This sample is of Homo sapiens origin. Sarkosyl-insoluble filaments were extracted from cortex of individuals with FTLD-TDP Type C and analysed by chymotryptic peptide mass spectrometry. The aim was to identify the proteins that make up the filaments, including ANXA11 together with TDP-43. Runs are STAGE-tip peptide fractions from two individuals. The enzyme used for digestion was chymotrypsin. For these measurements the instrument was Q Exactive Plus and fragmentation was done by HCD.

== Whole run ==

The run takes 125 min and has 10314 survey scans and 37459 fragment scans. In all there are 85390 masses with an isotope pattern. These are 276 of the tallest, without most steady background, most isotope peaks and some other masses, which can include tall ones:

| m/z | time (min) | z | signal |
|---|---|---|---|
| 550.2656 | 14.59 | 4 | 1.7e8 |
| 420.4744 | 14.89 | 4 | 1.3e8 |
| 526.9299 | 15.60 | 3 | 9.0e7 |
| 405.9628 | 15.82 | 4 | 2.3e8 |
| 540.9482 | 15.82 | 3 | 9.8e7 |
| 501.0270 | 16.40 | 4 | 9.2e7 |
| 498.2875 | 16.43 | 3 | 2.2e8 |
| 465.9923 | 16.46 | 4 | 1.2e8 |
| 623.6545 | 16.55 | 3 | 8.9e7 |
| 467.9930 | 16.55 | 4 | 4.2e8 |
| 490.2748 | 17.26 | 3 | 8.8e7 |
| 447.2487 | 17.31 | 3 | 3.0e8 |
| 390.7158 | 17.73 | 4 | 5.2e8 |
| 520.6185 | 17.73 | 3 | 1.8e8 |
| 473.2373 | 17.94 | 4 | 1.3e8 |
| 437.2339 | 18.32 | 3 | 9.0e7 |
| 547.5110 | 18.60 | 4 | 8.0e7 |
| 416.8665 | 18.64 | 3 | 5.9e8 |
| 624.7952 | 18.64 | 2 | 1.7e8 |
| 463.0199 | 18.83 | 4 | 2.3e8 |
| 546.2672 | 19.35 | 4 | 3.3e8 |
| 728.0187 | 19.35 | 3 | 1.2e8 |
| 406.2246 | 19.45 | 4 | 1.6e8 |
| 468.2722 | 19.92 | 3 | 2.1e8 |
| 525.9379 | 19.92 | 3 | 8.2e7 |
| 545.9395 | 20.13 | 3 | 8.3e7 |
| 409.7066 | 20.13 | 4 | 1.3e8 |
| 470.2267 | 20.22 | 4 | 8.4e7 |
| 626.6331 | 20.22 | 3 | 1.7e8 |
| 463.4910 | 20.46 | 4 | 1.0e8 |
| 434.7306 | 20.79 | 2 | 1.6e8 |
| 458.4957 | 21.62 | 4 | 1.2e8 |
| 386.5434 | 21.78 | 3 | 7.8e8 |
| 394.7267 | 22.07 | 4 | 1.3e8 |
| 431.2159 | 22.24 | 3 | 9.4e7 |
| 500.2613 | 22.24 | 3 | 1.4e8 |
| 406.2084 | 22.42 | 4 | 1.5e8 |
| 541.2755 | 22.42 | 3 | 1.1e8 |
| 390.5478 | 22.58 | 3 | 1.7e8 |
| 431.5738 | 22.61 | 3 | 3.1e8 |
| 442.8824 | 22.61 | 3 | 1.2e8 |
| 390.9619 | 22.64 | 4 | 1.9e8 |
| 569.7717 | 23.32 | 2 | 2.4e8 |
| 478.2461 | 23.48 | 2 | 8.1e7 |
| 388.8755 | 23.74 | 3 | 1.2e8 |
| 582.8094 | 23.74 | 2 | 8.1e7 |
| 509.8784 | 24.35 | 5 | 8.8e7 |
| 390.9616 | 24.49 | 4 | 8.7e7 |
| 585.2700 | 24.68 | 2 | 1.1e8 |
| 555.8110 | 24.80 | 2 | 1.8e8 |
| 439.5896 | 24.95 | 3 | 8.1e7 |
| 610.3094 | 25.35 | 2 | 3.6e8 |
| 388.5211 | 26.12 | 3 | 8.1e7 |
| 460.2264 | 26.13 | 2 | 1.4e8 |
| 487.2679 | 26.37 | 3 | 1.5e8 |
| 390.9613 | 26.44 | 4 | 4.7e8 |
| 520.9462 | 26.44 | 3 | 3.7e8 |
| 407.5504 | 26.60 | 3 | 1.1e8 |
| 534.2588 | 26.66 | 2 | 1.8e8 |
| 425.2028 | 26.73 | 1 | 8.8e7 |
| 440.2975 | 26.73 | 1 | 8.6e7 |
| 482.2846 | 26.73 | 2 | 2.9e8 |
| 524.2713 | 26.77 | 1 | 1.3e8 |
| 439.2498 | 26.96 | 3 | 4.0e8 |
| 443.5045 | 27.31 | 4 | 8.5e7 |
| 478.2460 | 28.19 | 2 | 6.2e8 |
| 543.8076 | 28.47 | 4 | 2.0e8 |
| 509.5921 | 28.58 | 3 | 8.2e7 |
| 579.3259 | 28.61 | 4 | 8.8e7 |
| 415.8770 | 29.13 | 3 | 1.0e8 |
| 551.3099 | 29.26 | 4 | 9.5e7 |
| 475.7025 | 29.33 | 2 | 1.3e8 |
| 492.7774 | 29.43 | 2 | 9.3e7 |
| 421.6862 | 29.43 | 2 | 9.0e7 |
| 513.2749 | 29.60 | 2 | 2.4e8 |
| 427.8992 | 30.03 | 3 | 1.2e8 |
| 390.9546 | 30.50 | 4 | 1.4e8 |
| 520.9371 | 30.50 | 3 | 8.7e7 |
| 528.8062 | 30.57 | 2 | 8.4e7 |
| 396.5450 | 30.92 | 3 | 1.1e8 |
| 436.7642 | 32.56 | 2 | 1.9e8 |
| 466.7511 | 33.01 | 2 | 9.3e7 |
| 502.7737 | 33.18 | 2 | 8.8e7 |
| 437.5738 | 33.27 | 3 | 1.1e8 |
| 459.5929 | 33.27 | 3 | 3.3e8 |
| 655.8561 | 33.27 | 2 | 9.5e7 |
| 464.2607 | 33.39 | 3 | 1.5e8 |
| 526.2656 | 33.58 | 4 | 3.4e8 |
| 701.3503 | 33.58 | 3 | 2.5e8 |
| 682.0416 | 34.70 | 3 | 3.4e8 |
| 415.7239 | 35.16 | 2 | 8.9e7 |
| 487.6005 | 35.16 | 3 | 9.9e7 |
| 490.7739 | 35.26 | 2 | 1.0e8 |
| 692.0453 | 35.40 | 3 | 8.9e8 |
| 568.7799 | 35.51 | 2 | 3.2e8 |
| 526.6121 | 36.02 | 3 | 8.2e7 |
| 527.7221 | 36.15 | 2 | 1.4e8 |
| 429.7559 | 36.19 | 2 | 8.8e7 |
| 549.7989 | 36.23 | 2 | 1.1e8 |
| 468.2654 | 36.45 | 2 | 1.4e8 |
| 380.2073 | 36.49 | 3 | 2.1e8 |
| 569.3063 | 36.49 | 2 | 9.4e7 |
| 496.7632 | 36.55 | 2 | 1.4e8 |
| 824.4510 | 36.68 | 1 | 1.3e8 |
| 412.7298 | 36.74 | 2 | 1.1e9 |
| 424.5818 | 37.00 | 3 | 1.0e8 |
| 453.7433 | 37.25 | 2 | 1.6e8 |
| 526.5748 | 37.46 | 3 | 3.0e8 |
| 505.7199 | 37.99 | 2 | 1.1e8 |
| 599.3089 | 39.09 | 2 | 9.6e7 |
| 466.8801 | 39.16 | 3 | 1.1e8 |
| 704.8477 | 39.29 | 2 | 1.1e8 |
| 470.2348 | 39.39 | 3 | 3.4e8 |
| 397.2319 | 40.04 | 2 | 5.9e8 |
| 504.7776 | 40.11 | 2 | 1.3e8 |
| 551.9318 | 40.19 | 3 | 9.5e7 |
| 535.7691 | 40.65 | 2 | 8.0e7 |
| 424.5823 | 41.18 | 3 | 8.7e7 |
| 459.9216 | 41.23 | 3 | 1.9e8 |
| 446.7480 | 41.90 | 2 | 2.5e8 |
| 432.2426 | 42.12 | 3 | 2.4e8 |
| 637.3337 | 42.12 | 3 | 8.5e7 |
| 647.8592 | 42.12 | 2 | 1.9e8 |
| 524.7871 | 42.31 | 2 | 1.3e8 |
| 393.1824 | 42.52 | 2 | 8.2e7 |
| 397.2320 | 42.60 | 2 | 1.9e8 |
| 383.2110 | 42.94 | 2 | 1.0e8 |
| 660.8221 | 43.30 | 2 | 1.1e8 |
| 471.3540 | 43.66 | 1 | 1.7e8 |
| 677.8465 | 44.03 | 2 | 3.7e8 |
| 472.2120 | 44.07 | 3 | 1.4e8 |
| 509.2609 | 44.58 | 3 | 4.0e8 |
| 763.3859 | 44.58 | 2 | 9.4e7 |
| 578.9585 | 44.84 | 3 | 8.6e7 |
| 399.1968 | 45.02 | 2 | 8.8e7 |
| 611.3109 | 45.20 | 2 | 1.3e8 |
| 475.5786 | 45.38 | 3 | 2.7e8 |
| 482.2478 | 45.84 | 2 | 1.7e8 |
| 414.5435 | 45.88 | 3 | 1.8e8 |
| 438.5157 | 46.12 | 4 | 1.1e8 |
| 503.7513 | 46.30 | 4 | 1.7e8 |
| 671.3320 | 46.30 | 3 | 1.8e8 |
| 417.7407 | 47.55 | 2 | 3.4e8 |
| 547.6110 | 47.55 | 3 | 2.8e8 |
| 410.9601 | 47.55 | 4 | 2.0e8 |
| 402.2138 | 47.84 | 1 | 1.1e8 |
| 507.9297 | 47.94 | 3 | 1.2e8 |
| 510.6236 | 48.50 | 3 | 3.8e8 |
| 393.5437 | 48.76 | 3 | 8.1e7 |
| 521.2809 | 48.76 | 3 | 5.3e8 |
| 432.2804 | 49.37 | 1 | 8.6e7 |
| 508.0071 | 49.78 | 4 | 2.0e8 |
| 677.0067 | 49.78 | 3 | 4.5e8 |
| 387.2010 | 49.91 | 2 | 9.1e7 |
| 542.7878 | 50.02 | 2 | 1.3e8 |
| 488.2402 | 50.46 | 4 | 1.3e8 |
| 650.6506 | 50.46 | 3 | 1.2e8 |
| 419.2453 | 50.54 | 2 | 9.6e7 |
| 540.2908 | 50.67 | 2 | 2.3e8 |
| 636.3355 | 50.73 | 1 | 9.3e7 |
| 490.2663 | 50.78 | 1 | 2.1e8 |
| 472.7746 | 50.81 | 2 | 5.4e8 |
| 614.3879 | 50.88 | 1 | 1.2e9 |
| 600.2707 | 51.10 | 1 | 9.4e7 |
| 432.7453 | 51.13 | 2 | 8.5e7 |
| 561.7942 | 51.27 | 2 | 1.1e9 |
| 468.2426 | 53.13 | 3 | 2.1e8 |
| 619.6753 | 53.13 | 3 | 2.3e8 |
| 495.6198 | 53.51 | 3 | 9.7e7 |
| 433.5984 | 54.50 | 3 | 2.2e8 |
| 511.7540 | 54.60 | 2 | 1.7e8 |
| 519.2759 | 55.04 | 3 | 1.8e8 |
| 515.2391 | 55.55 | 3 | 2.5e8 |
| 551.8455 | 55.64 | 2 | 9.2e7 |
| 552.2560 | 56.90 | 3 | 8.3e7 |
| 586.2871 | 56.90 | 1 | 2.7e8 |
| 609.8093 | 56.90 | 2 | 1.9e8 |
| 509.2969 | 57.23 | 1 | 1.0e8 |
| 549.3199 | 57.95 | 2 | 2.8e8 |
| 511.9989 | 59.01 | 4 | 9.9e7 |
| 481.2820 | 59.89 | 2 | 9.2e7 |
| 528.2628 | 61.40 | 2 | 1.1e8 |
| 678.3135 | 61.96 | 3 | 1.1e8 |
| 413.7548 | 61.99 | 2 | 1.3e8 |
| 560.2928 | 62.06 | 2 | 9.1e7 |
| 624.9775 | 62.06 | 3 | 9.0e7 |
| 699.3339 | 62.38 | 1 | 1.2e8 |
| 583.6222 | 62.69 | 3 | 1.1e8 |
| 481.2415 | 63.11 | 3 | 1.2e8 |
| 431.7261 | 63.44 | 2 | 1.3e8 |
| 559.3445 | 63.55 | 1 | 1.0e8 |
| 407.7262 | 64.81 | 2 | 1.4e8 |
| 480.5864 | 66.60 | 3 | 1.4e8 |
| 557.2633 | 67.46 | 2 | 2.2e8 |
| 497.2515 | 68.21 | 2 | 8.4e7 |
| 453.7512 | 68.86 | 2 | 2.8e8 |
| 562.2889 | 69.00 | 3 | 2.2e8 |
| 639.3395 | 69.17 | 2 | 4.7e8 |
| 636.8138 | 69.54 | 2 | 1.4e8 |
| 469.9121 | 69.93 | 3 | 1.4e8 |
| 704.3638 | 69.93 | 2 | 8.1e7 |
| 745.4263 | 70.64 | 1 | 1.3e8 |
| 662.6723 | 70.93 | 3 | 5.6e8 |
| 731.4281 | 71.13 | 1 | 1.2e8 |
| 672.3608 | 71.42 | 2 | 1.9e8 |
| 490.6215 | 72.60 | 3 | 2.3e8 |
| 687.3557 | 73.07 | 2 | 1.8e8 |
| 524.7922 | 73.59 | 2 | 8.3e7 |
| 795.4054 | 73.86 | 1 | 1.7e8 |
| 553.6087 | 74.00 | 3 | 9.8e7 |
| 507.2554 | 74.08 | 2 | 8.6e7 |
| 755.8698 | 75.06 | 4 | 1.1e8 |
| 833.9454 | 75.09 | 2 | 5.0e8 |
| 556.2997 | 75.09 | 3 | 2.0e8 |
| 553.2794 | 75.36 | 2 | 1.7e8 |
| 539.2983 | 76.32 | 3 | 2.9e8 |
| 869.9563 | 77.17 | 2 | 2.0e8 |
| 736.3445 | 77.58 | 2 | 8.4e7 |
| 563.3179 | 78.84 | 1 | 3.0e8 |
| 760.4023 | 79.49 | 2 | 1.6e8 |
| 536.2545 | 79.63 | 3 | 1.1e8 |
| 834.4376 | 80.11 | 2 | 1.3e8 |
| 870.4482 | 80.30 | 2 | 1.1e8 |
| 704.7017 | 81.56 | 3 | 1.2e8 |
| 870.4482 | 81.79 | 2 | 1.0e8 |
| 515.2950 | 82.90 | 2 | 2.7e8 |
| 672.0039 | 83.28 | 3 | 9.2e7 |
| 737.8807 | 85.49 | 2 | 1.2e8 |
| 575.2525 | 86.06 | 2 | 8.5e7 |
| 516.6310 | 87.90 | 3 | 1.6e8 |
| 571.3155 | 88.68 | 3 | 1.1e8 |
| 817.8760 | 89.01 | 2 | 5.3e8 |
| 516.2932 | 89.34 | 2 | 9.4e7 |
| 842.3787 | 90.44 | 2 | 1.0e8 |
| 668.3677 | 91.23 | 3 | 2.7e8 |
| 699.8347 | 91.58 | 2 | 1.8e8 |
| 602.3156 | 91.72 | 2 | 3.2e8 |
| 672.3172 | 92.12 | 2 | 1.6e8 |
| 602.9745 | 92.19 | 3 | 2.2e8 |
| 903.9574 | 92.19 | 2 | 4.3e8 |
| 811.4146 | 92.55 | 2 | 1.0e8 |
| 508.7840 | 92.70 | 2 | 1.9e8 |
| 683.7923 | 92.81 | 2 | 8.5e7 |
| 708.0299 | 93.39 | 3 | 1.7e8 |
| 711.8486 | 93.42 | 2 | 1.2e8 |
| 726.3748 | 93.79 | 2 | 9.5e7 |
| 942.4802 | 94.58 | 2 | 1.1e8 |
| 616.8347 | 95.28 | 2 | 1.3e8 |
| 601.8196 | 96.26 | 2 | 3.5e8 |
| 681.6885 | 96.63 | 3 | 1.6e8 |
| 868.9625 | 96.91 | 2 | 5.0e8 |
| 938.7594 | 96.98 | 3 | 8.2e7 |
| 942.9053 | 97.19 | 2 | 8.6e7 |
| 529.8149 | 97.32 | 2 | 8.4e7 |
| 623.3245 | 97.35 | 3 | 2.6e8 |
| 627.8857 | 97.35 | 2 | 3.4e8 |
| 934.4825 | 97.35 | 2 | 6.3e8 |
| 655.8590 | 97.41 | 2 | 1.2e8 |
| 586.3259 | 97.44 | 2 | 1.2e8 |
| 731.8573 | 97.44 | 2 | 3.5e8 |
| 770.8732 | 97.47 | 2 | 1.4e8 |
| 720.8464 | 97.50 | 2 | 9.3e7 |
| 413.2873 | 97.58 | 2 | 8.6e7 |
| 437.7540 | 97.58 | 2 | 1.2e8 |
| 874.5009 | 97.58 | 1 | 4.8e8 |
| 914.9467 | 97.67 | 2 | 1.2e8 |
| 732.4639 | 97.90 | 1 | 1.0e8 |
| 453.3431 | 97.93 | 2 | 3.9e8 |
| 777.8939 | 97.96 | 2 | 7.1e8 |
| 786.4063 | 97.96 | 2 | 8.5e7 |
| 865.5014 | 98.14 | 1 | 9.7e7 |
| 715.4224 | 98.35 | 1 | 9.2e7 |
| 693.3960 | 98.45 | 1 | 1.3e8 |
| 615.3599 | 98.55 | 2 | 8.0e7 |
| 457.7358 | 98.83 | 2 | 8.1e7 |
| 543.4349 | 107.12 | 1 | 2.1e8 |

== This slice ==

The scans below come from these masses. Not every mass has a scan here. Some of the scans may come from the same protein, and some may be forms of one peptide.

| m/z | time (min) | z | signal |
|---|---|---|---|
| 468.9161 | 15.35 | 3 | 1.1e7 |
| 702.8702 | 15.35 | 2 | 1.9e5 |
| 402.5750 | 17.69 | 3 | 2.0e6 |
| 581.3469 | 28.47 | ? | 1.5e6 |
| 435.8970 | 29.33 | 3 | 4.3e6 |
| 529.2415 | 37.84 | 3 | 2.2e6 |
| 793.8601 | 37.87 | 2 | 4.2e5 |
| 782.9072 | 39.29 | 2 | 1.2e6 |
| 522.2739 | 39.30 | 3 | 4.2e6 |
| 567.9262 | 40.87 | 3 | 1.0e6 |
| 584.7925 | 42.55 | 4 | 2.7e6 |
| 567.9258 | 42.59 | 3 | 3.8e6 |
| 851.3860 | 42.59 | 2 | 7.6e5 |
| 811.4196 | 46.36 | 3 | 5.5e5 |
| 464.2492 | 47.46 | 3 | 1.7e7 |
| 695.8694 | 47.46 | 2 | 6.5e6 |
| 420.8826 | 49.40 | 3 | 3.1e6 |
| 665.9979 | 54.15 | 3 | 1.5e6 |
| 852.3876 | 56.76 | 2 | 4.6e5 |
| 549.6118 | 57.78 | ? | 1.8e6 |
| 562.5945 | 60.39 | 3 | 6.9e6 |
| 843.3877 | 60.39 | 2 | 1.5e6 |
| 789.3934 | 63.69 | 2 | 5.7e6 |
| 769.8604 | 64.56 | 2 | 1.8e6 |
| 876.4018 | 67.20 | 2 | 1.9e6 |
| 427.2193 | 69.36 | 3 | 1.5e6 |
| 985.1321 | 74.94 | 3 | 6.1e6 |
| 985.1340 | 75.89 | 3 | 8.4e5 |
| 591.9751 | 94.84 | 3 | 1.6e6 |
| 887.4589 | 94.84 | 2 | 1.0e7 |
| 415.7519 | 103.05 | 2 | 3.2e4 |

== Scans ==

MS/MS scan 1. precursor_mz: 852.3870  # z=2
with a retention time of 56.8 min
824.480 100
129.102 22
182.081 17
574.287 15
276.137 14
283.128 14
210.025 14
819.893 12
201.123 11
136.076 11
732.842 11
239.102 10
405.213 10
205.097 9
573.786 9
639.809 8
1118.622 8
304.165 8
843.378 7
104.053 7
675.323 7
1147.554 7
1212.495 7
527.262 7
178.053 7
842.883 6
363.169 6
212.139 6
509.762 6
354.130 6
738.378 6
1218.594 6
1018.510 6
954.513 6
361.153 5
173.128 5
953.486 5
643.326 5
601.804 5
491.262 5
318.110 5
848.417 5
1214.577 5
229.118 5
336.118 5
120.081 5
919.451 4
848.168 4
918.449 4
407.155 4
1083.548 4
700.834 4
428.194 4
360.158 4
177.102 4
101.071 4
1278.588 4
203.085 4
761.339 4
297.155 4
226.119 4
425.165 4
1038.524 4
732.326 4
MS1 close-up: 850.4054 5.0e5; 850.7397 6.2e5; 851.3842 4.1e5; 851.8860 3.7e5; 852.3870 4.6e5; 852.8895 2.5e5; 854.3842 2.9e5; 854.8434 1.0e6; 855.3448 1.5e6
Best hit: M[Oxidation]KSKPGAAMVEMADGY via the M+2 peak - 99%
From: Heterogeneous nuclear ribonucleoprotein L (HNRNPL, P14866)
Interpreted peaks: y1 (182.08) | b11 2+ isotope (574.29) | b2 (276.14) | immonium Y (136.08) | y2 (239.10) | b11 2+ (573.79) | p-NH3 2+ isotope (843.38) | immonium M (104.05) | PGAAMV internal (527.26) | p-NH3 2+ (842.88) | b3 (363.17) | b2-CH4SO (212.14) | y3 (354.13) | b4 (491.26) | MAD internal (318.11) | y3-H2O (336.12) | b9 isotope (919.45) | b9 (918.45) | y4-H2O (407.16) | PGAAM internal (428.19) | MVE internal (360.16) | PGAA internal (297.16) | PGA internal (226.12) | y4 (425.17) | b14 2+ (732.33)

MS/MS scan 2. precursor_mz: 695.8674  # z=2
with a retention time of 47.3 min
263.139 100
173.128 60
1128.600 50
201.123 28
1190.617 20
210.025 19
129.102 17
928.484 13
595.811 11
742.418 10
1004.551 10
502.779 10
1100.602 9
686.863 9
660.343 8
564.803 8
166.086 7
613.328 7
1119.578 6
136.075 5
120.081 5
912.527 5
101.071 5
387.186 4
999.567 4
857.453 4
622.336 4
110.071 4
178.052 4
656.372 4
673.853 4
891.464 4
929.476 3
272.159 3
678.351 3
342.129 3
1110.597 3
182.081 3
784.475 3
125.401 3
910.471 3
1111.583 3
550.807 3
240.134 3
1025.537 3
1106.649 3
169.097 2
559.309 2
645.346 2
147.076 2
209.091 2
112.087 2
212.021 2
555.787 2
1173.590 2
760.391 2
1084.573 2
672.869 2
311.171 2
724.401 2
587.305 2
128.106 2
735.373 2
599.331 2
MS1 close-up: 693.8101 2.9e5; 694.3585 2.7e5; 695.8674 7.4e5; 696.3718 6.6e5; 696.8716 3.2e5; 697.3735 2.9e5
Best hit: TVADIRKQSEPF - 99%
From: Glucose-6-phosphate 1-dehydrogenase (G6PD, P11413)
Interpreted peaks: y2 (263.14) | a2 (173.13) | b10 (1128.60) | b2 (201.12) | y10 (1190.62) | y10 2+ (595.81) | y8 (1004.55) | y8 2+ (502.78) | a10 (1100.60) | p-H2O 2+ (686.86) | b10 2+ (564.80) | y1 (166.09) | b11 2+ (613.33) | y9 (1119.58) | immonium F (120.08) | b8 (912.53) | immonium Q (101.07) | b4 (387.19) | b6 (656.37) | y7 (891.46) | b3 (272.16) | b10-H2O (1110.60) | b10-NH3 (1111.58) | y11 2+ (645.35) | immonium R-NH3 (112.09) | y10-NH3 (1173.59) | y6 (735.37)

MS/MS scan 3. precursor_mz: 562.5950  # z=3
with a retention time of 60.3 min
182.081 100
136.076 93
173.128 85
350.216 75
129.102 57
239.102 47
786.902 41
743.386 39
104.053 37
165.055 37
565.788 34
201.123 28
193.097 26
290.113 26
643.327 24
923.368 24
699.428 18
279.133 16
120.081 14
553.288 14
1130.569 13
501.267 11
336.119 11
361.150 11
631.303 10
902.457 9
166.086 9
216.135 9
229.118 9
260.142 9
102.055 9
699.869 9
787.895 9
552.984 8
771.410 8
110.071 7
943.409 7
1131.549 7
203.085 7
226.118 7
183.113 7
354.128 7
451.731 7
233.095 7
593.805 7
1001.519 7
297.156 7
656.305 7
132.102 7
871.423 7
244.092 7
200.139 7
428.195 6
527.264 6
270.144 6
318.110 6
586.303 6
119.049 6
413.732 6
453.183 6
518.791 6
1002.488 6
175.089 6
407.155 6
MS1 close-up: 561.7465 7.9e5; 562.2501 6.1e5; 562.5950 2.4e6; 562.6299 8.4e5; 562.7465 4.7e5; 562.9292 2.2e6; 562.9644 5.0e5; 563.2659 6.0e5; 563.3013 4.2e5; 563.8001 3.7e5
Best hit: MKSKPGAAMVEMADGY - 99%
From: Heterogeneous nuclear ribonucleoprotein L (HNRNPL, P14866)
Interpreted peaks: y1 (182.08) | immonium Y (136.08) | y2 (239.10) | immonium M (104.05) | b11 2+ (565.79) | b11 (1130.57) | b10 2+ (501.27) | y3-H2O (336.12) | b12 2+ (631.30) | b9 (902.46) | b2 (260.14) | immonium E (102.06) | b8 (771.41) | PGA internal (226.12) | y3 (354.13) | b9 2+ (451.73) | b10 (1001.52) | PGAA internal (297.16) | ADG internal (244.09) | PGAAM internal (428.20) | PGAAMV internal (527.26) | MAD internal (318.11) | y4-H2O (407.16)

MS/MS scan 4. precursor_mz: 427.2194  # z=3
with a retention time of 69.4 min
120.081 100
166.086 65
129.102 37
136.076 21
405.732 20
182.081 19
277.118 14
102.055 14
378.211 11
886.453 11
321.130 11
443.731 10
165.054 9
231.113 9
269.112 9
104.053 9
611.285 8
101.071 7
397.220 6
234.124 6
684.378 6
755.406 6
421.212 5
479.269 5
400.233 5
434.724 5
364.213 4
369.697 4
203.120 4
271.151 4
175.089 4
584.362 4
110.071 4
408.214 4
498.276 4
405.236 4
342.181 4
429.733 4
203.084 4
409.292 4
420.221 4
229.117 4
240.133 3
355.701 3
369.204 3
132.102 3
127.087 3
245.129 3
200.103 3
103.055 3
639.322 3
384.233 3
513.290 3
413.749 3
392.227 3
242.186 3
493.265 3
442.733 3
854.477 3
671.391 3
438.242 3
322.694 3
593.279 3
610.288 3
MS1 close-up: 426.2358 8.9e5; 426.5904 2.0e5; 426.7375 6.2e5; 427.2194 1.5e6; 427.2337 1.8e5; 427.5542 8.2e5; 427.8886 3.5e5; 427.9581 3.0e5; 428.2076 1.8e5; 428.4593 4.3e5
Best hit: RKN[Deamidated]GVQAMVEF - 95%
From: Heterogeneous nuclear ribonucleoprotein L (HNRNPL, P14866)
Interpreted peaks: immonium F (120.08) | y1 (166.09) | y2-H2O (277.12) | immonium E (102.06) | b7 2+ (378.21) | b8 (886.45) | b8 2+ (443.73) | immonium M (104.05) | immonium Q (101.07) | b6 (684.38) | p-H2O 3+ (421.21) | b3 (400.23) | b8-H2O 2+ (434.72) | b7-NH3 2+ (369.70) | AM-CO internal (175.09) | AM internal (203.08) | VE internal (229.12) | b7-H2O 2+ (369.20) | QA internal (200.10) | b9 2+ (493.27)

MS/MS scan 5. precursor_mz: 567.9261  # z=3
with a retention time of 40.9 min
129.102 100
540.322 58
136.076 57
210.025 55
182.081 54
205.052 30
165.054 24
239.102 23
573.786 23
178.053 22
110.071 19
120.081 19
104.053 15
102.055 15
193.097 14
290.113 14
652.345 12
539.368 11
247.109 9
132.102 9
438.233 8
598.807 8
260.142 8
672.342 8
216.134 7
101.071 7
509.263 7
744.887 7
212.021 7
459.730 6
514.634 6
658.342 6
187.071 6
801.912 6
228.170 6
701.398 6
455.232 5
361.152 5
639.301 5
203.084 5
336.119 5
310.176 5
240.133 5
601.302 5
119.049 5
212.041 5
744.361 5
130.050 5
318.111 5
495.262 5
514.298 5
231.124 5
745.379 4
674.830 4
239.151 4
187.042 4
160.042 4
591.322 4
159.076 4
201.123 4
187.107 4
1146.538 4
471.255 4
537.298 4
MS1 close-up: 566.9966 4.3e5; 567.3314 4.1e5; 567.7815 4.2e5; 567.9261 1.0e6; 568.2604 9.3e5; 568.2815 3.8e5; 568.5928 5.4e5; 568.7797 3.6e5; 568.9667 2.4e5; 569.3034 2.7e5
Against scan 3, this peptide measures about 15.99 Da heavier. Recurring here: scan 3's b2, y1 and y2. Shifted by that mass, divided by the ion's charge: that scan's b9 2+ to 459.73, b10 2+ to 509.26, b11 2+ to 573.79, b12 2+ to 639.30.
Best hit: MKSKPGAAM[Oxidation]VEMADGY - 90%; M[Oxidation]KSKPGAAMVEMADGY - 5%
The fragments leave the site open.
From: Heterogeneous nuclear ribonucleoprotein L (HNRNPL, P14866)
Interpreted peaks (top candidate): immonium Y (136.08) | y1 (182.08) | y2 (239.10) | b11 2+ (573.79) | immonium M (104.05) | immonium E (102.06) | b2 (260.14) | b10 2+ (509.26) | b9 2+ (459.73) | b12 2+ (639.30) | y3-H2O (336.12) | MAD internal (318.11) | b13 2+ (674.83)

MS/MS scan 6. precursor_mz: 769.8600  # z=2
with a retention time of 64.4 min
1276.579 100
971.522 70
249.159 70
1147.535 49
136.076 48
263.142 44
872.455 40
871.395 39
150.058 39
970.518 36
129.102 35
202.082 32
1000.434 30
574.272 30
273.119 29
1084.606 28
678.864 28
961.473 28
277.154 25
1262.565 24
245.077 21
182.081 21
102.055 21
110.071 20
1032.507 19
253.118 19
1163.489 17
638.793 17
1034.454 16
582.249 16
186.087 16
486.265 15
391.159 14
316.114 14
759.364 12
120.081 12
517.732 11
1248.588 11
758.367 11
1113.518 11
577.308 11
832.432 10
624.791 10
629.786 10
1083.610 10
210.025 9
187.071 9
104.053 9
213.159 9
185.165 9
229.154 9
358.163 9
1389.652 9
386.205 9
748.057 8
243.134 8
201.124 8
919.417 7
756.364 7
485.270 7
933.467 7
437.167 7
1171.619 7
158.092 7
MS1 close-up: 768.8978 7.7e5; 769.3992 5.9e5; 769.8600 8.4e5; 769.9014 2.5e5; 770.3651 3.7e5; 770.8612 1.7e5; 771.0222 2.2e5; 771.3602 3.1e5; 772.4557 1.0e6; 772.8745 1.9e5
Best hit: IYGSRGPTEADELM - 99%
From: Glucose-6-phosphate 1-dehydrogenase (G6PD, P11413)
Interpreted peaks: b12 (1276.58) | a2 (249.16) | b11 (1147.54) | immonium Y (136.08) | y2 (263.14) | y1 (150.06) | b11 2+ (574.27) | b9 (961.47) | b2 (277.15) | y12 (1262.57) | DE internal (245.08) | immonium E (102.06) | b10 (1032.51) | b12 2+ (638.79) | EAD internal (316.11) | a12 (1248.59) | b5 (577.31) | b8 (832.43) | b12-H2O 2+ (629.79) | AD internal (187.07) | immonium M (104.05) | DEL internal (358.16) | b13 (1389.65) | EL internal (243.13)

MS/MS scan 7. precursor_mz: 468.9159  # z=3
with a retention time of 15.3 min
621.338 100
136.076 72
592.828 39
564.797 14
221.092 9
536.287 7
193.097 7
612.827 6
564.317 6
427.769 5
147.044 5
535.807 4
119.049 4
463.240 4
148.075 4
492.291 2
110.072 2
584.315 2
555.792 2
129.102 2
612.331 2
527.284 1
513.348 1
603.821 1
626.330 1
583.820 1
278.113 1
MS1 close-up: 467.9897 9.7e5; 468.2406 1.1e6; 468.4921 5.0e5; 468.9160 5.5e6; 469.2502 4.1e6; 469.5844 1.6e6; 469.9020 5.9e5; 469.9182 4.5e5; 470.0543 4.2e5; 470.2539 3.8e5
Best hit: YGGGSEGGRAPKRL - 99%
From: Heterogeneous nuclear ribonucleoprotein L (HNRNPL, P14866)
Interpreted peaks: y13 2+ (621.34) | immonium Y (136.08) | y12 2+ (592.83) | b2 (221.09) | a2 (193.10) | y13-NH3 2+ (612.83) | y11 2+ (564.32) | y8 2+ (427.77) | y10 2+ (535.81) | p-NH3 3+ (463.24) | y9 2+ (492.29) | y12-NH3 2+ (584.32) | y13-H2O 2+ (612.33) | y4 (513.35) | y12-H2O 2+ (583.82) | b3 (278.11)

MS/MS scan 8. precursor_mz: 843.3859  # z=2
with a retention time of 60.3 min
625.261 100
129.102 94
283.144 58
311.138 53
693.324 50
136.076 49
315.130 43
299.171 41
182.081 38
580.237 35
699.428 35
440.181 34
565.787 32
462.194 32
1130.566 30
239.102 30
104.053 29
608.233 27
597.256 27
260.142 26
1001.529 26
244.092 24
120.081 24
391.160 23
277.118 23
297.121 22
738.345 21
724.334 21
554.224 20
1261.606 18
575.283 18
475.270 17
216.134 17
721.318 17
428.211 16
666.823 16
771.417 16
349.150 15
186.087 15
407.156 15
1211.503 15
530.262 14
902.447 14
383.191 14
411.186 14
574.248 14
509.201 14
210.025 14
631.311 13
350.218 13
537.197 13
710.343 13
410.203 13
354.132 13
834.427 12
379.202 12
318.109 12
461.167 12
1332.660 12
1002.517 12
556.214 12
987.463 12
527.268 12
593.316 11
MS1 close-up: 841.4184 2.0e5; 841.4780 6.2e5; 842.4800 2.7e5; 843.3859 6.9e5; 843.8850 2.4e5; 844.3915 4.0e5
Same neutral mass as scan 3, in a different charge state and at about the same time. Recurring here: scan 3's b9, b10, b11, b11 2+, b12 2+, y1, y2 and y3.
Best hit: MKSKPGAAMVEMADGY - 99%
From: Heterogeneous nuclear ribonucleoprotein L (HNRNPL, P14866)
Interpreted peaks: immonium Y (136.08) | y1 (182.08) | b11 2+ (565.79) | b11 (1130.57) | y2 (239.10) | immonium M (104.05) | b2 (260.14) | b10 (1001.53) | ADG internal (244.09) | b14 2+ (724.33) | b12 (1261.61) | b4 (475.27) | b13 2+ (666.82) | b8 (771.42) | y4-H2O (407.16) | y12 (1211.50) | b9 (902.45) | b12 2+ (631.31) | y3 (354.13) | MAD internal (318.11) | b13 (1332.66) | y5 (556.21)

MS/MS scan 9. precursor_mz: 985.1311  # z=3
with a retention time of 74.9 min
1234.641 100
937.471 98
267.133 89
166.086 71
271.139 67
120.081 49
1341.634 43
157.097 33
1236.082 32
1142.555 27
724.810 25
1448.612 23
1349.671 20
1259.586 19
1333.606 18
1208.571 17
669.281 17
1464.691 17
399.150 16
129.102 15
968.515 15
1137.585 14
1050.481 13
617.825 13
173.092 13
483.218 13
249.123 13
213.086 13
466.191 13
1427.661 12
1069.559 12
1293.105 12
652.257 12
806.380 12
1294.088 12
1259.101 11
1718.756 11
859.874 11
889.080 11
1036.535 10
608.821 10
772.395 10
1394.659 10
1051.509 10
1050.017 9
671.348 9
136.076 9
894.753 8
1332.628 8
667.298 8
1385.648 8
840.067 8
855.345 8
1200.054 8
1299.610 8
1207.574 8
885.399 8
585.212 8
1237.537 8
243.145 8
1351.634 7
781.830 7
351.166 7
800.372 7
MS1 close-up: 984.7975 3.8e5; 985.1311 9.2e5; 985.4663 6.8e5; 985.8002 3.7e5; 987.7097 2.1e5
Best hit: VGNPDGEGEATKGYLDDPTVPRGSTTATF via the M+1 peak - 99%
From: Glucose-6-phosphate 1-dehydrogenase (G6PD, P11413)
Interpreted peaks: y12 (1234.64) | y9 (937.47) | y2 (267.13) | y1 (166.09) | b3 (271.14) | immonium F (120.08) | y26 2+ (1341.63) | b2 (157.10) | y22 2+ (1142.56) | y13 (1349.67) | b7 (669.28) | y14 (1464.69) | PDGE internal (399.15) | a2 (129.10) | y11 (1137.59) | y12 2+ (617.83) | AT internal (173.09) | b5 (483.22) | y2-H2O (249.12) | PD internal (213.09) | b5-NH3 (466.19) | y25 2+ (1293.11) | b7-NH3 (652.26) | b17 (1718.76) | b17 2+ (859.87) | y10 (1036.54) | y12-H2O 2+ (608.82) | immonium Y (136.08) | y26 3+ (894.75) | y13-NH3 (1332.63) | b28-NH3 2+ (1385.65) | b9 (855.35) | b26-NH3 2+ (1299.61) | PDGEGE internal (585.21) | a3 (243.15) | b4-NH3 (351.17)

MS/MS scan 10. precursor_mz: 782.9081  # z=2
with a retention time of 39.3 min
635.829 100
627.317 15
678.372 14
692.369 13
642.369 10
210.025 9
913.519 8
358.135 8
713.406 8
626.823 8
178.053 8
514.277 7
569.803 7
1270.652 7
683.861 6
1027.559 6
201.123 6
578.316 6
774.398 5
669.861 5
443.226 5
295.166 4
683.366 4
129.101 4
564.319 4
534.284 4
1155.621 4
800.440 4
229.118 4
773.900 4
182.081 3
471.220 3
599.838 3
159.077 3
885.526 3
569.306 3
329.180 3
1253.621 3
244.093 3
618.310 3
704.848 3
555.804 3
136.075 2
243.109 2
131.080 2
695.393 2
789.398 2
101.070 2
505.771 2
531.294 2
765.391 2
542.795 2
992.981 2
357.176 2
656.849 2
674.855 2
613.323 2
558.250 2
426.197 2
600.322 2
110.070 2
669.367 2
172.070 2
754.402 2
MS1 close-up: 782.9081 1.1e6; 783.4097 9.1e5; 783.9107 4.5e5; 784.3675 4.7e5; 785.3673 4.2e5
Best hit: SAQRAKASLNGADIY - 99%
From: Heterogeneous nuclear ribonucleoprotein L (HNRNPL, P14866)
Interpreted peaks: b13 2+ (635.83) | b13-NH3 2+ (627.32) | b14 2+ (692.37) | b6 (642.37) | b9 (913.52) | NGAD internal (358.14) | b7 (713.41) | b13-H2O 2+ (626.82) | b5 (514.28) | b12-NH3 2+ (569.80) | b13 (1270.65) | b14-NH3 2+ (683.86) | b10 (1027.56) | SL internal (201.12) | b12 2+ (578.32) | p-NH3 2+ (774.40) | y2 (295.17) | b14-H2O 2+ (683.37) | b11-NH3 2+ (534.28) | b12 (1155.62) | b8 (800.44) | DI internal (229.12) | p-H2O 2+ (773.90) | y1 (182.08) | b2 (159.08) | a9 (885.53) | b12-H2O 2+ (569.31) | b13-NH3 (1253.62) | GAD internal (244.09) | immonium Y (136.08) | NGA internal (243.11) | a2 (131.08) | b7-H2O (695.39) | immonium Q (101.07) | b10-NH3 2+ (505.77) | y7 (765.39) | b11 2+ (542.80) | GADI internal (357.18) | NG internal (172.07)

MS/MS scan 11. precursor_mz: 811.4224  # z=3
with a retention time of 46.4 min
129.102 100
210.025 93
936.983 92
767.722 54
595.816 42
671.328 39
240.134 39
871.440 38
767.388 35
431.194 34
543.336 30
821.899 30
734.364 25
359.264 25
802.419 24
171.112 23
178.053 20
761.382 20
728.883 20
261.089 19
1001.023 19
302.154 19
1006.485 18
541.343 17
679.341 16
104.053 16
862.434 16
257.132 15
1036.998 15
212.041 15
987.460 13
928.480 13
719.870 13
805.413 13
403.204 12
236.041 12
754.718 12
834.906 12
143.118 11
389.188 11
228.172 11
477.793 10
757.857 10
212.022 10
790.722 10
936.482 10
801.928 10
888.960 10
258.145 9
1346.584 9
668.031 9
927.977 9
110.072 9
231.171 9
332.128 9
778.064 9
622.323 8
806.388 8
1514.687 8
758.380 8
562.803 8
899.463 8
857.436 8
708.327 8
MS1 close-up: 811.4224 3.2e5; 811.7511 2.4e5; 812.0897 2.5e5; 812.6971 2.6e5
Best hit: VAMEKPASTNSDDVRDEKVKVL via the M+1 peak - 90%
From: Glucose-6-phosphate 1-dehydrogenase (G6PD, P11413)
Interpreted peaks: y17 2+ (936.98) | b4 (431.19) | y9 2+ (543.34) | y3 (359.26) | b2 (171.11) | y18 2+ (1001.02) | b3 (302.15) | immonium M (104.05) | b19 2+ (1037.00) | b18 2+ (987.46) | y17-H2O 2+ isotope (928.48) | p-NH3 3+ (805.41) | a2 (143.12) | b13 (1346.58) | y17-H2O 2+ (927.98) | y2 (231.17) | AME internal (332.13) | y21 3+ (778.06)

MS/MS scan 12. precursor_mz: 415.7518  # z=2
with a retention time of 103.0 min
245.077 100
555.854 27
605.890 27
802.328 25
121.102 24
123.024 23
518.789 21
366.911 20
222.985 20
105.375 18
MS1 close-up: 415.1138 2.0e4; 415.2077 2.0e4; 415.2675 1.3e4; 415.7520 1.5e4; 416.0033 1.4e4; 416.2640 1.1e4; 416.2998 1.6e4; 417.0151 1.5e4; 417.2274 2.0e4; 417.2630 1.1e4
Best hit: no peptide assigned

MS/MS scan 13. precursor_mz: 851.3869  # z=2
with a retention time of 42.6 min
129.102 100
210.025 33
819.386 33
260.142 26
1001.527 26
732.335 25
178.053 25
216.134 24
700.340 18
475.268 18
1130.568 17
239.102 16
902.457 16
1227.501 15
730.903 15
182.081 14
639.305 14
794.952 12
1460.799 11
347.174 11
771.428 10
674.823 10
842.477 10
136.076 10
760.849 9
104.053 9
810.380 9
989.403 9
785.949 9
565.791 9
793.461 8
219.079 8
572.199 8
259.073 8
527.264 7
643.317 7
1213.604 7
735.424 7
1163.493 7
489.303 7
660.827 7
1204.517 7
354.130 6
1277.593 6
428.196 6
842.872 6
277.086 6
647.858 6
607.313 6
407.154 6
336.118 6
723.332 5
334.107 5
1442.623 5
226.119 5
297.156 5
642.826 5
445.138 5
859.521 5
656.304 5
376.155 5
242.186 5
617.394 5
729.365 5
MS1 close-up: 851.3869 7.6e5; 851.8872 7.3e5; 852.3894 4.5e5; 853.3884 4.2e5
The same neutral mass as scan 5, at another charge, but 2 min later. A modification may sit on another residue here, which would move the fragments between the two sites. Recurring here: that scan's b2, b12 2+, b13 2+, y1 and y2.
Best hit: MKSKPGAAMVEM[Oxidation]ADGY - 99%
From: Heterogeneous nuclear ribonucleoprotein L (HNRNPL, P14866)
Interpreted peaks: p-CH4SO 2+ (819.39) | b2 (260.14) | b10 (1001.53) | b14 2+ (732.34) | b4 (475.27) | b11 (1130.57) | y2 (239.10) | b9 (902.46) | y12 (1227.50) | y1 (182.08) | b12 2+ (639.31) | b3 (347.17) | b13 2+ (674.82) | immonium Y (136.08) | b15 2+ (760.85) | immonium M (104.05) | b11 2+ (565.79) | y5 (572.20) | PGAAMV internal (527.26) | b12-CH4SO (1213.60) | y3 (354.13) | b12 (1277.59) | PGAAM internal (428.20) | p-NH3 2+ (842.87) | y4-H2O (407.15) | y3-H2O (336.12) | b14-H2O 2+ (723.33) | M[Oxidation]AD internal (334.11) | y14 (1442.62) | PGA internal (226.12) | PGAA internal (297.16) | VEM[Oxidation] internal (376.16)
Probably co-isolated: IKGSGTAEVELKKGATL, 2+, precursor 851.49. Ions: b2 (242.19) | y5 (489.30) | y6 (617.39) | y8 (859.52) | y15 (1460.80)

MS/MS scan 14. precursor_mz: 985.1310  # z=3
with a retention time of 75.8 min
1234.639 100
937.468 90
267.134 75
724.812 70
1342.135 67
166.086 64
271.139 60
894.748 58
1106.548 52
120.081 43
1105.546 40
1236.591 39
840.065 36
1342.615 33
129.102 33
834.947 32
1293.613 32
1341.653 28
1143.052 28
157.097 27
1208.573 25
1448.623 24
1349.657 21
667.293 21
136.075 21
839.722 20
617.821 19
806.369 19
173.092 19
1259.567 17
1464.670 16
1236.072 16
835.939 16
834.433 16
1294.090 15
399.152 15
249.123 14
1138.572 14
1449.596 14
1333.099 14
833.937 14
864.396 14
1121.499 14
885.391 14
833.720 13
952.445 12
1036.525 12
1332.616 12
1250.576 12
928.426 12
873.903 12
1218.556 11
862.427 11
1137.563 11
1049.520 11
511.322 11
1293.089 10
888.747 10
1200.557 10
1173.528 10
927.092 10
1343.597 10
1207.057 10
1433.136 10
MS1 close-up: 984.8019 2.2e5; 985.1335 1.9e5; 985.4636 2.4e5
Best hit: VGNPDGEGEATKGYLDDPTVPRGSTTATF via the M+1 peak - 90%
From: Glucose-6-phosphate 1-dehydrogenase (G6PD, P11413)
Interpreted peaks: y12 (1234.64) | y9 (937.47) | y2 (267.13) | y1 (166.09) | b3 (271.14) | y26 3+ (894.75) | immonium F (120.08) | y21-NH3 2+ (1105.55) | a2 (129.10) | y26 2+ (1341.65) | b2 (157.10) | y13 (1349.66) | immonium Y (136.08) | y12 2+ (617.82) | AT internal (173.09) | y14 (1464.67) | PDGE internal (399.15) | y2-H2O (249.12) | y11 isotope (1138.57) | y26-NH3 2+ (1333.10) | y10 (1036.53) | y26-H2O 2+ (1332.62) | y16-NH3 2+ (862.43) | y11 (1137.56) | y20 2+ (1049.52) | y25 2+ (1293.09) | b24 2+ (1207.06)

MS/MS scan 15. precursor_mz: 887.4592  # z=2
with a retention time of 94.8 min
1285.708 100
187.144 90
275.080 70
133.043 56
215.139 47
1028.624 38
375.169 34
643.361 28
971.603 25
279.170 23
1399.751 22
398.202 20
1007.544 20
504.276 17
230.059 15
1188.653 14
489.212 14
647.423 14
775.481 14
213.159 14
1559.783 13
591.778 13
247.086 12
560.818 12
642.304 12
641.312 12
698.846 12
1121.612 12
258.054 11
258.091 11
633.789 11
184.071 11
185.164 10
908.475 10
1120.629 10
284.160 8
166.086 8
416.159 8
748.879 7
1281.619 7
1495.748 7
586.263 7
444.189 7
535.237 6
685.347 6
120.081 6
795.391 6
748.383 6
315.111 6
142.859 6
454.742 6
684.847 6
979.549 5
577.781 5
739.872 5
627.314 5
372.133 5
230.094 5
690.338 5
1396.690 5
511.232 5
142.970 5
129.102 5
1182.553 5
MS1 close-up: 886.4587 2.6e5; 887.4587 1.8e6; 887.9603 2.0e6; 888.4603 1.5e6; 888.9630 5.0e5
Best hit: TIC[Carbamidomethyl]NPC[Carbamidomethyl]GPVQRIVIF - 99%
From: Heterogeneous nuclear ribonucleoprotein L (HNRNPL, P14866)
Interpreted peaks: y11 (1285.71) | a2 (187.14) | C[Carbamidomethyl]N internal (275.08) | immonium C(cam) (133.04) | b2 (215.14) | y9 (1028.62) | b3 (375.17) | y11 2+ (643.36) | y8 (971.60) | y2 (279.17) | y12 (1399.75) | y10 (1188.65) | b4 (489.21) | y5 (647.42) | y6 (775.48) | IV internal (213.16) | y13 (1559.78) | C[Carbamidomethyl]N-CO internal (247.09) | b11 2+ (642.30) | b12 2+ (698.85) | PC[Carbamidomethyl] internal (258.09) | b11-NH3 2+ (633.79) | IV-CO internal (185.16) | y1 (166.09) | b13 2+ isotope (748.88) | b13 (1495.75) | b5 (586.26) | immonium F (120.08) | b13 2+ (748.38) | PC[Carbamidomethyl]G internal (315.11) | b13-NH3 2+ (739.87) | C[Carbamidomethyl]NP internal (372.13) | PC[Carbamidomethyl]-CO internal (230.09) | b12-NH3 2+ (690.34) | b12 (1396.69) | PC[Carbamidomethyl]GPV internal (511.23)

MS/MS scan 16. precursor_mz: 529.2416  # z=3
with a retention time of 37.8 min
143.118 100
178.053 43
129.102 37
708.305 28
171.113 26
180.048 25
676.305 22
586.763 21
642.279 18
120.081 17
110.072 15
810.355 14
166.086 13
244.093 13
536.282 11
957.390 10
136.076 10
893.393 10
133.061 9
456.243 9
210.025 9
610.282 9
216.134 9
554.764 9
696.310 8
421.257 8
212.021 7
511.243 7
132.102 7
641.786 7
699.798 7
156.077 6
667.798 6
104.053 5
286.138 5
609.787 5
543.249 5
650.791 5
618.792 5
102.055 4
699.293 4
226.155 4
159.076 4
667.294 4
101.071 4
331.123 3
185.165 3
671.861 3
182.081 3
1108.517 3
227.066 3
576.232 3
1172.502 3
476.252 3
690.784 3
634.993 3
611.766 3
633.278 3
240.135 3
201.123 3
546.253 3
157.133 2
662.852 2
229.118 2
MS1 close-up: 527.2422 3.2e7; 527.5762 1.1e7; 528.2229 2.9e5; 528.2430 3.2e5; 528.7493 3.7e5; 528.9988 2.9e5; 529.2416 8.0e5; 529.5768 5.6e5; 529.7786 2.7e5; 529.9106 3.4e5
Best hit: GLDQSKM[Oxidation]NC[Carbamidomethyl]DRVF - 99%
From: Heterogeneous nuclear ribonucleoprotein L (HNRNPL, P14866)
Interpreted peaks: a2 (143.12) | y11 2+ (708.31) | b2 (171.11) | y11-CH4SO 2+ (676.31) | y9 2+ (586.76) | y10-NH3 2+ (642.28) | immonium F (120.08) | y6 (810.36) | y1 (166.09) | DQ internal (244.09) | y4 (536.28) | y7 (957.39) | y7-CH4SO (893.39) | SK internal (216.13) | y9-CH4SO 2+ (554.76) | y5 (696.31) | y3 (421.26) | y10-H2O 2+ (641.79) | y11-NH3 2+ (699.80) | immonium M (104.05) | b3 (286.14) | y8 2+ (543.25) | y10 2+ (650.79) | y10-CH4SO 2+ (618.79) | y11-H2O 2+ (699.29) | immonium Q (101.07) | DQS internal (331.12) | y9-CH4SO (1108.52) | LD-CO internal (201.12) | LD internal (229.12)

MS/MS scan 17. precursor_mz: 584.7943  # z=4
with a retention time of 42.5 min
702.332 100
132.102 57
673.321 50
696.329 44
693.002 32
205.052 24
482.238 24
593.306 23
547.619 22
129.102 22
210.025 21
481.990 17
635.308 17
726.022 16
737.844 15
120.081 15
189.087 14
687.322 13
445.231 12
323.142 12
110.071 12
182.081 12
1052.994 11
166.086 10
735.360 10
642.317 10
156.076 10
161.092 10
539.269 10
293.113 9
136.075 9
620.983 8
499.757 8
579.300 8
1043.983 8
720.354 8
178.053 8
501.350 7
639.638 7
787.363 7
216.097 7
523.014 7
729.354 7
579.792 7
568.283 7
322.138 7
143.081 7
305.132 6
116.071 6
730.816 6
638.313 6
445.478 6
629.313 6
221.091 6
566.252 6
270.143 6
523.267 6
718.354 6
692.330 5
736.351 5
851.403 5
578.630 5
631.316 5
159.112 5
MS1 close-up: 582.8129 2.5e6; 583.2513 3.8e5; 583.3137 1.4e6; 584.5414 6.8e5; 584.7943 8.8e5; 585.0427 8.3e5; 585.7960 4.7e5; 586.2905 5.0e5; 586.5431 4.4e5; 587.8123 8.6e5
Best hit: STSQKISRPGDSDDSRSVNSVL via the M+1 peak - 90%
From: Heterogeneous nuclear ribonucleoprotein L (HNRNPL, P14866)
Interpreted peaks: b20 3+ (702.33) | y1 (132.10) | b19 3+ (673.32) | b18 3+ (635.31) | b14 2+ (737.84) | b2 (189.09) | b20 2+ (1052.99) | b21 3+ (735.36) | a2 (161.09) | b11 2+ (579.30) | b20-H2O 2+ (1043.98)

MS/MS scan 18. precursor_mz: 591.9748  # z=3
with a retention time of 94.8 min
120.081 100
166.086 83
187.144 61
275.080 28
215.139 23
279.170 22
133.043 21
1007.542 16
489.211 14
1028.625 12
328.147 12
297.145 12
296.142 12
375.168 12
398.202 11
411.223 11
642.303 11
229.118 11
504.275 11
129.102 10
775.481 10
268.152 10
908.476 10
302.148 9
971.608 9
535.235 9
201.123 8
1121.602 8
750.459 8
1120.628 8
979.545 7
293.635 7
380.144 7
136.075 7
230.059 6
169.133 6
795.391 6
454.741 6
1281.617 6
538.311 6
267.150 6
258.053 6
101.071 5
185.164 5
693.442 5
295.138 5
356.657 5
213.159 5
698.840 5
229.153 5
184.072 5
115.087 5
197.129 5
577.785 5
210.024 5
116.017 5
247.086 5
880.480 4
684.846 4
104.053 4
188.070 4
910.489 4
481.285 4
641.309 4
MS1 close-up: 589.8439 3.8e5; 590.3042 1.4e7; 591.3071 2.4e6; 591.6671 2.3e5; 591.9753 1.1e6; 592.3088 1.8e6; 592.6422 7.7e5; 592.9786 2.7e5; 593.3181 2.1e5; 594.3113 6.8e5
The same neutral mass as scan 15, in a different charge state and at about the same time. Shared peaks include that scan's b4, b11 2+, b12 2+, y1, y2, y6, y8 and y9.
Best hit: TIC[Carbamidomethyl]NPC[Carbamidomethyl]GPVQRIVIF - 99%
From: Heterogeneous nuclear ribonucleoprotein L (HNRNPL, P14866)
Interpreted peaks: immonium F (120.08) | y1 (166.09) | a2 (187.14) | C[Carbamidomethyl]N internal (275.08) | b2 (215.14) | y2 (279.17) | immonium C(cam) (133.04) | b4 (489.21) | y9 (1028.63) | b3 (375.17) | b11 2+ (642.30) | y6 (775.48) | y8 (971.61) | immonium Q (101.07) | IV-CO internal (185.16) | PVQRIV internal (693.44) | IV internal (213.16) | b12 2+ (698.84) | b2-H2O (197.13) | C[Carbamidomethyl]N-CO internal (247.09) | PVQR internal (481.29)

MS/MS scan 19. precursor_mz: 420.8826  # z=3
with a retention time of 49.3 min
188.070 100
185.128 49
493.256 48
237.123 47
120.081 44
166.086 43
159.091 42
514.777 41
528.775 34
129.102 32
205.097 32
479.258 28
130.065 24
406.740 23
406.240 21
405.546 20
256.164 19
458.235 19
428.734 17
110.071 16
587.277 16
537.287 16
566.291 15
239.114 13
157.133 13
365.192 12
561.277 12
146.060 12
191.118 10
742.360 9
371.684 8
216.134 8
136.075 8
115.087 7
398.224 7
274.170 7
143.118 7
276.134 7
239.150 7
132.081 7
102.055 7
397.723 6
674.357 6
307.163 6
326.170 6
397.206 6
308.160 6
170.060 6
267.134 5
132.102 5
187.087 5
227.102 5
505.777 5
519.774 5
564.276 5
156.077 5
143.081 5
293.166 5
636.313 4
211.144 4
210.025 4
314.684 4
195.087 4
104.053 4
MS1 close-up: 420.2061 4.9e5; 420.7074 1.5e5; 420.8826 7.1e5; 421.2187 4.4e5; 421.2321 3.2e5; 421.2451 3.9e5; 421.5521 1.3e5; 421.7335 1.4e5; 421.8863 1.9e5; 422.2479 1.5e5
Best hit: VRSDELREAW - 99%
From: Glucose-6-phosphate 1-dehydrogenase (G6PD, P11413)
Interpreted peaks: b8 2+ (493.26) | b2-NH3 2+ (120.08) | immonium W (159.09) | b9 2+ (528.78) | y1 (205.10) | b4 (458.24) | b7 2+ (428.73) | b5 (587.28) | y4 (561.28) | y2 (276.13) | b2-NH3 (239.15) | immonium E (102.06) | y5 (674.36) | y1-H2O (187.09) | b9-H2O 2+ (519.77)

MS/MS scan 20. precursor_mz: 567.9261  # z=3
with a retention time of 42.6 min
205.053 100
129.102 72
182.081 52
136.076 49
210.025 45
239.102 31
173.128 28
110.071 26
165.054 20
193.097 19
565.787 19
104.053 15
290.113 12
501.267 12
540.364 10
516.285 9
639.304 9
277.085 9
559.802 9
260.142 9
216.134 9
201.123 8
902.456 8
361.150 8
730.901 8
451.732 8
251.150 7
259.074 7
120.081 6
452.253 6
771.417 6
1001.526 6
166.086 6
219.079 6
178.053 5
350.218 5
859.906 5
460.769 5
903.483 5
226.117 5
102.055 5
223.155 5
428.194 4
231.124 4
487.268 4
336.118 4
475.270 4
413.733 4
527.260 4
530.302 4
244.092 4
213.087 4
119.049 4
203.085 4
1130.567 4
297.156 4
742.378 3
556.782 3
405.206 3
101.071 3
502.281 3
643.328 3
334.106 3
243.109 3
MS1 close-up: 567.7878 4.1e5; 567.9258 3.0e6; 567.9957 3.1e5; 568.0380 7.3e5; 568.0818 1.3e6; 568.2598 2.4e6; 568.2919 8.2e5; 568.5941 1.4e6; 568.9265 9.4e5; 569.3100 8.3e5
The same precursor as scan 5, but 2 min later. A modification may sit on another residue here, which would move the fragments between the two sites. Recurring here: scan 5's b2, b12 2+, y1 and y2.
Best hit: MKSKPGAAMVEM[Oxidation]ADGY - 98%
From: Heterogeneous nuclear ribonucleoprotein L (HNRNPL, P14866)
Interpreted peaks: y1 (182.08) | immonium Y (136.08) | y2 (239.10) | b11 2+ (565.79) | immonium M (104.05) | b10 2+ (501.27) | b12 2+ (639.30) | b2 (260.14) | b9 (902.46) | b9 2+ (451.73) | b8 (771.42) | b10 (1001.53) | PGA internal (226.12) | immonium E (102.06) | PGAAM internal (428.19) | y3-H2O (336.12) | b4 (475.27) | PGAAMV internal (527.26) | ADG internal (244.09) | b11 (1130.57) | PGAA internal (297.16) | b11-H2O 2+ (556.78) | M[Oxidation]AD internal (334.11)

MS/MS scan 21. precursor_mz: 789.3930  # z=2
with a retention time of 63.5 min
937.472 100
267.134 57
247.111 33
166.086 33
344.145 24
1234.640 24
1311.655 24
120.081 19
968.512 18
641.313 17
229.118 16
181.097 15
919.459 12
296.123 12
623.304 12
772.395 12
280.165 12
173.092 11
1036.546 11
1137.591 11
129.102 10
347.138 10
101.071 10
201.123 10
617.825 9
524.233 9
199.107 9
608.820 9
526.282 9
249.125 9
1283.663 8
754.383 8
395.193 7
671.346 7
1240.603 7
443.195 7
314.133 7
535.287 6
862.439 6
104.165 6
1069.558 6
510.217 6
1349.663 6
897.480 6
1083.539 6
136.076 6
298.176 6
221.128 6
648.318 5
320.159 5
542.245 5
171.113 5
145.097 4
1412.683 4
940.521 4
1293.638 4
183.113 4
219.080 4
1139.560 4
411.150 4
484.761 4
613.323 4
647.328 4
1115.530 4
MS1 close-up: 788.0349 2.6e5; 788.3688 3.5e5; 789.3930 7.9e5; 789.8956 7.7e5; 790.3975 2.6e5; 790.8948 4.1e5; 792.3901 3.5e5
Best hit: LDDPTVPRGSTTATF - 99%
From: Glucose-6-phosphate 1-dehydrogenase (G6PD, P11413)
Interpreted peaks: y9 (937.47) | y2 (267.13) | y1 (166.09) | b3 (344.15) | y12 (1234.64) | b13 (1311.66) | immonium F (120.08) | b6 (641.31) | b2 (229.12) | PT-H2O internal (181.10) | y9-H2O (919.46) | DPT-H2O internal (296.12) | b6-H2O (623.30) | PTV-H2O internal (280.17) | TA internal (173.09) | y10 (1036.55) | y11 (1137.59) | a2 (201.12) | y12 2+ (617.83) | b5-H2O (524.23) | PT internal (199.11) | y12-H2O 2+ (608.82) | y2-H2O (249.13) | a13 (1283.66) | DPT internal (314.13) | y13 (1349.66) | PTV internal (298.18) | y3-H2O (320.16) | b5 (542.25) | PT-CO internal (171.11) | TA-CO internal (145.10) | b13-H2O (1293.64) | b11 (1139.56) | a6 (613.32) | b13-H2O 2+ (647.33)

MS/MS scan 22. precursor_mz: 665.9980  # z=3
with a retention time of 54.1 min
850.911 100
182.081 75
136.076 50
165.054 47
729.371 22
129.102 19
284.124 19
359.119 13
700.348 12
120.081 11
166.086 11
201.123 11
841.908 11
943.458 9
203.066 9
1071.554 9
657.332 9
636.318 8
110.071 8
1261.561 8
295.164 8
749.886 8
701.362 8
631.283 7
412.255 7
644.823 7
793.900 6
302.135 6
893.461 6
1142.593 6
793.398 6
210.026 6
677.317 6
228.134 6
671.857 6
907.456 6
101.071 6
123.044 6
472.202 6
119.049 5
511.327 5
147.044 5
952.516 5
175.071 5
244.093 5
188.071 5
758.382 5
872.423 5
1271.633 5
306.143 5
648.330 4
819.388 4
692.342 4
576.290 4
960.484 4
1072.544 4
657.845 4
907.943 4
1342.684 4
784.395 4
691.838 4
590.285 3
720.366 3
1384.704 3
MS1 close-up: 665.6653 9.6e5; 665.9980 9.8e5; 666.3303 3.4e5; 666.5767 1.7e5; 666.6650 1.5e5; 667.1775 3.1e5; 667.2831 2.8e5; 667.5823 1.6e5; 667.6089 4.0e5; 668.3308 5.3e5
Best hit: DSVQSAQRAKASLN[Deamidated]GADIY via the M+1 peak - 90%
From: Heterogeneous nuclear ribonucleoprotein L (HNRNPL, P14866)
Interpreted peaks: b17 2+ (850.91) | y1 (182.08) | immonium Y (136.08) | b14 2+ (729.37) | b3-H2O (284.12) | N[Deamidated]GAD internal (359.12) | SL internal (201.12) | b17-H2O 2+ (841.91) | b9 (943.46) | b2 (203.07) | b10 (1071.55) | y2 (295.16) | b16 2+ isotope (793.90) | b3 (302.14) | b11 (1142.59) | b16 2+ (793.40) | VQ internal (228.13) | b13 2+ (671.86) | b18 2+ (907.46) | immonium Q (101.07) | a2 (175.07) | N[Deamidated]GA internal (244.09) | b8 (872.42) | b16-H2O 2+ (784.40) | b14-H2O 2+ (720.37)

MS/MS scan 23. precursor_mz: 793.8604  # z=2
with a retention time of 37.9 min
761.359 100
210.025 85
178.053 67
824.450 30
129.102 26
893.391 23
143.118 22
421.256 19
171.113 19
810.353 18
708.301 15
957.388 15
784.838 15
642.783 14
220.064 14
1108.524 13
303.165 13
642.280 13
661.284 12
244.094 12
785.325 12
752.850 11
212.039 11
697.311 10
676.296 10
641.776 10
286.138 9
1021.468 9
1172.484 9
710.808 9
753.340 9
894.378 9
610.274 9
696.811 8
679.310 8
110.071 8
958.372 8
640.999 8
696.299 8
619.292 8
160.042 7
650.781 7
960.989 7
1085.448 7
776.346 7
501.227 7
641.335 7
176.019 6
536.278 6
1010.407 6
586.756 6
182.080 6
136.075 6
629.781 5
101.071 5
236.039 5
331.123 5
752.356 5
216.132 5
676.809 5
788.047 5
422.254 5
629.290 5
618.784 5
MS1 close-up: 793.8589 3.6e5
Best hit: GLDQSKM[Oxidation]NC[Carbamidomethyl]DRVF via the M+1 peak - 99%
From: Heterogeneous nuclear ribonucleoprotein L (HNRNPL, P14866)
Interpreted peaks: p-CH4SO 2+ (761.36) | y7-CH4SO (893.39) | a2 (143.12) | y3 (421.26) | b2 (171.11) | y6 (810.35) | y11 2+ (708.30) | y7 (957.39) | p-NH3 2+ (784.84) | y10-NH3 2+ isotope (642.78) | y10-NH3 2+ (642.28) | b11 2+ (661.28) | y10-H2O 2+ (641.78) | b3 (286.14) | b12 2+ (710.81) | y5 (696.30) | y10 2+ (650.78) | b7 (776.35) | b5 (501.23) | y4 (536.28) | y9 2+ (586.76) | immonium Q (101.07) | DQS internal (331.12) | y10-CH4SO 2+ (618.78)

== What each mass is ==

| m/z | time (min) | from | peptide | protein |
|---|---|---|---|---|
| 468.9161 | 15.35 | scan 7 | YGGGSEGGRAPKRL | HNRNPL |
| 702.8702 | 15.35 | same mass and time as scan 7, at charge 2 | YGGGSEGGRAPKRL | HNRNPL |
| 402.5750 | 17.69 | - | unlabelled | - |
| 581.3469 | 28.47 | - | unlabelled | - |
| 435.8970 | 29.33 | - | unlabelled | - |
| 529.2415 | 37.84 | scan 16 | GLDQSKM[Oxidation]NC[Carbamidomethyl]DRVF | HNRNPL |
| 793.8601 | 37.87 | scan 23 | GLDQSKM[Oxidation]NC[Carbamidomethyl]DRVF via the M+1 peak | HNRNPL |
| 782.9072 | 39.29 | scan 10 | SAQRAKASLNGADIY | HNRNPL |
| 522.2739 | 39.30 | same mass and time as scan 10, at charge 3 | SAQRAKASLNGADIY | HNRNPL |
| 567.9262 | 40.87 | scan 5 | MKSKPGAAM[Oxidation]VEMADGY (site uncertain) | HNRNPL |
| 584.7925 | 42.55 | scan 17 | STSQKISRPGDSDDSRSVNSVL via the M+1 peak | HNRNPL |
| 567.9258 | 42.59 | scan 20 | MKSKPGAAMVEM[Oxidation]ADGY | HNRNPL |
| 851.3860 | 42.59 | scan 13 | MKSKPGAAMVEM[Oxidation]ADGY | HNRNPL |
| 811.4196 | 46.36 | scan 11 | VAMEKPASTNSDDVRDEKVKVL via the M+1 peak | G6PD |
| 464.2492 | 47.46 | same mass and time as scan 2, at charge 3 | TVADIRKQSEPF | G6PD |
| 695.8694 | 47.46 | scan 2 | TVADIRKQSEPF | G6PD |
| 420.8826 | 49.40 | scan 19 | VRSDELREAW | G6PD |
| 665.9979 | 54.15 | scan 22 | DSVQSAQRAKASLN[Deamidated]GADIY via the M+1 peak | HNRNPL |
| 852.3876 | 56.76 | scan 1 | M[Oxidation]KSKPGAAMVEMADGY via the M+2 peak | HNRNPL |
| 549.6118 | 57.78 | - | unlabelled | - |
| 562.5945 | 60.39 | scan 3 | MKSKPGAAMVEMADGY | HNRNPL |
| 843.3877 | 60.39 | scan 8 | MKSKPGAAMVEMADGY | HNRNPL |
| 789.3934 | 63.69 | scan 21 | LDDPTVPRGSTTATF | G6PD |
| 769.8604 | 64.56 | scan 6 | IYGSRGPTEADELM | G6PD |
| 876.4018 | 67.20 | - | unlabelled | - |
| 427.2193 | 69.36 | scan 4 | RKN[Deamidated]GVQAMVEF | HNRNPL |
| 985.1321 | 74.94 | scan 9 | VGNPDGEGEATKGYLDDPTVPRGSTTATF via the M+1 peak | G6PD |
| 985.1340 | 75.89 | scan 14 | VGNPDGEGEATKGYLDDPTVPRGSTTATF via the M+1 peak | G6PD |
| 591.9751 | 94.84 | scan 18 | TIC[Carbamidomethyl]NPC[Carbamidomethyl]GPVQRIVIF | HNRNPL |
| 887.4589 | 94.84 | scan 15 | TIC[Carbamidomethyl]NPC[Carbamidomethyl]GPVQRIVIF | HNRNPL |
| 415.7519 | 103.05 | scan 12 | unlabelled | - |

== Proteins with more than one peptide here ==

- Scans 1, 3, 4, 5, 7, 8, 10, 13, 15, 16, 17, 18, 20, 22 and 23: 8 peptides of Heterogeneous nuclear ribonucleoprotein L (HNRNPL, P14866). These scans cover residues 48-61, 174-195, 213-257, 388-400 and 415-430 of its 589 residues.
- Scans 2, 6, 9, 11, 14, 19 and 21: 6 peptides of Glucose-6-phosphate 1-dehydrogenase (G6PD, P11413). These scans cover residues 76-87, 271-292, 309-337, 453-462 and 483-496 of its 515 residues.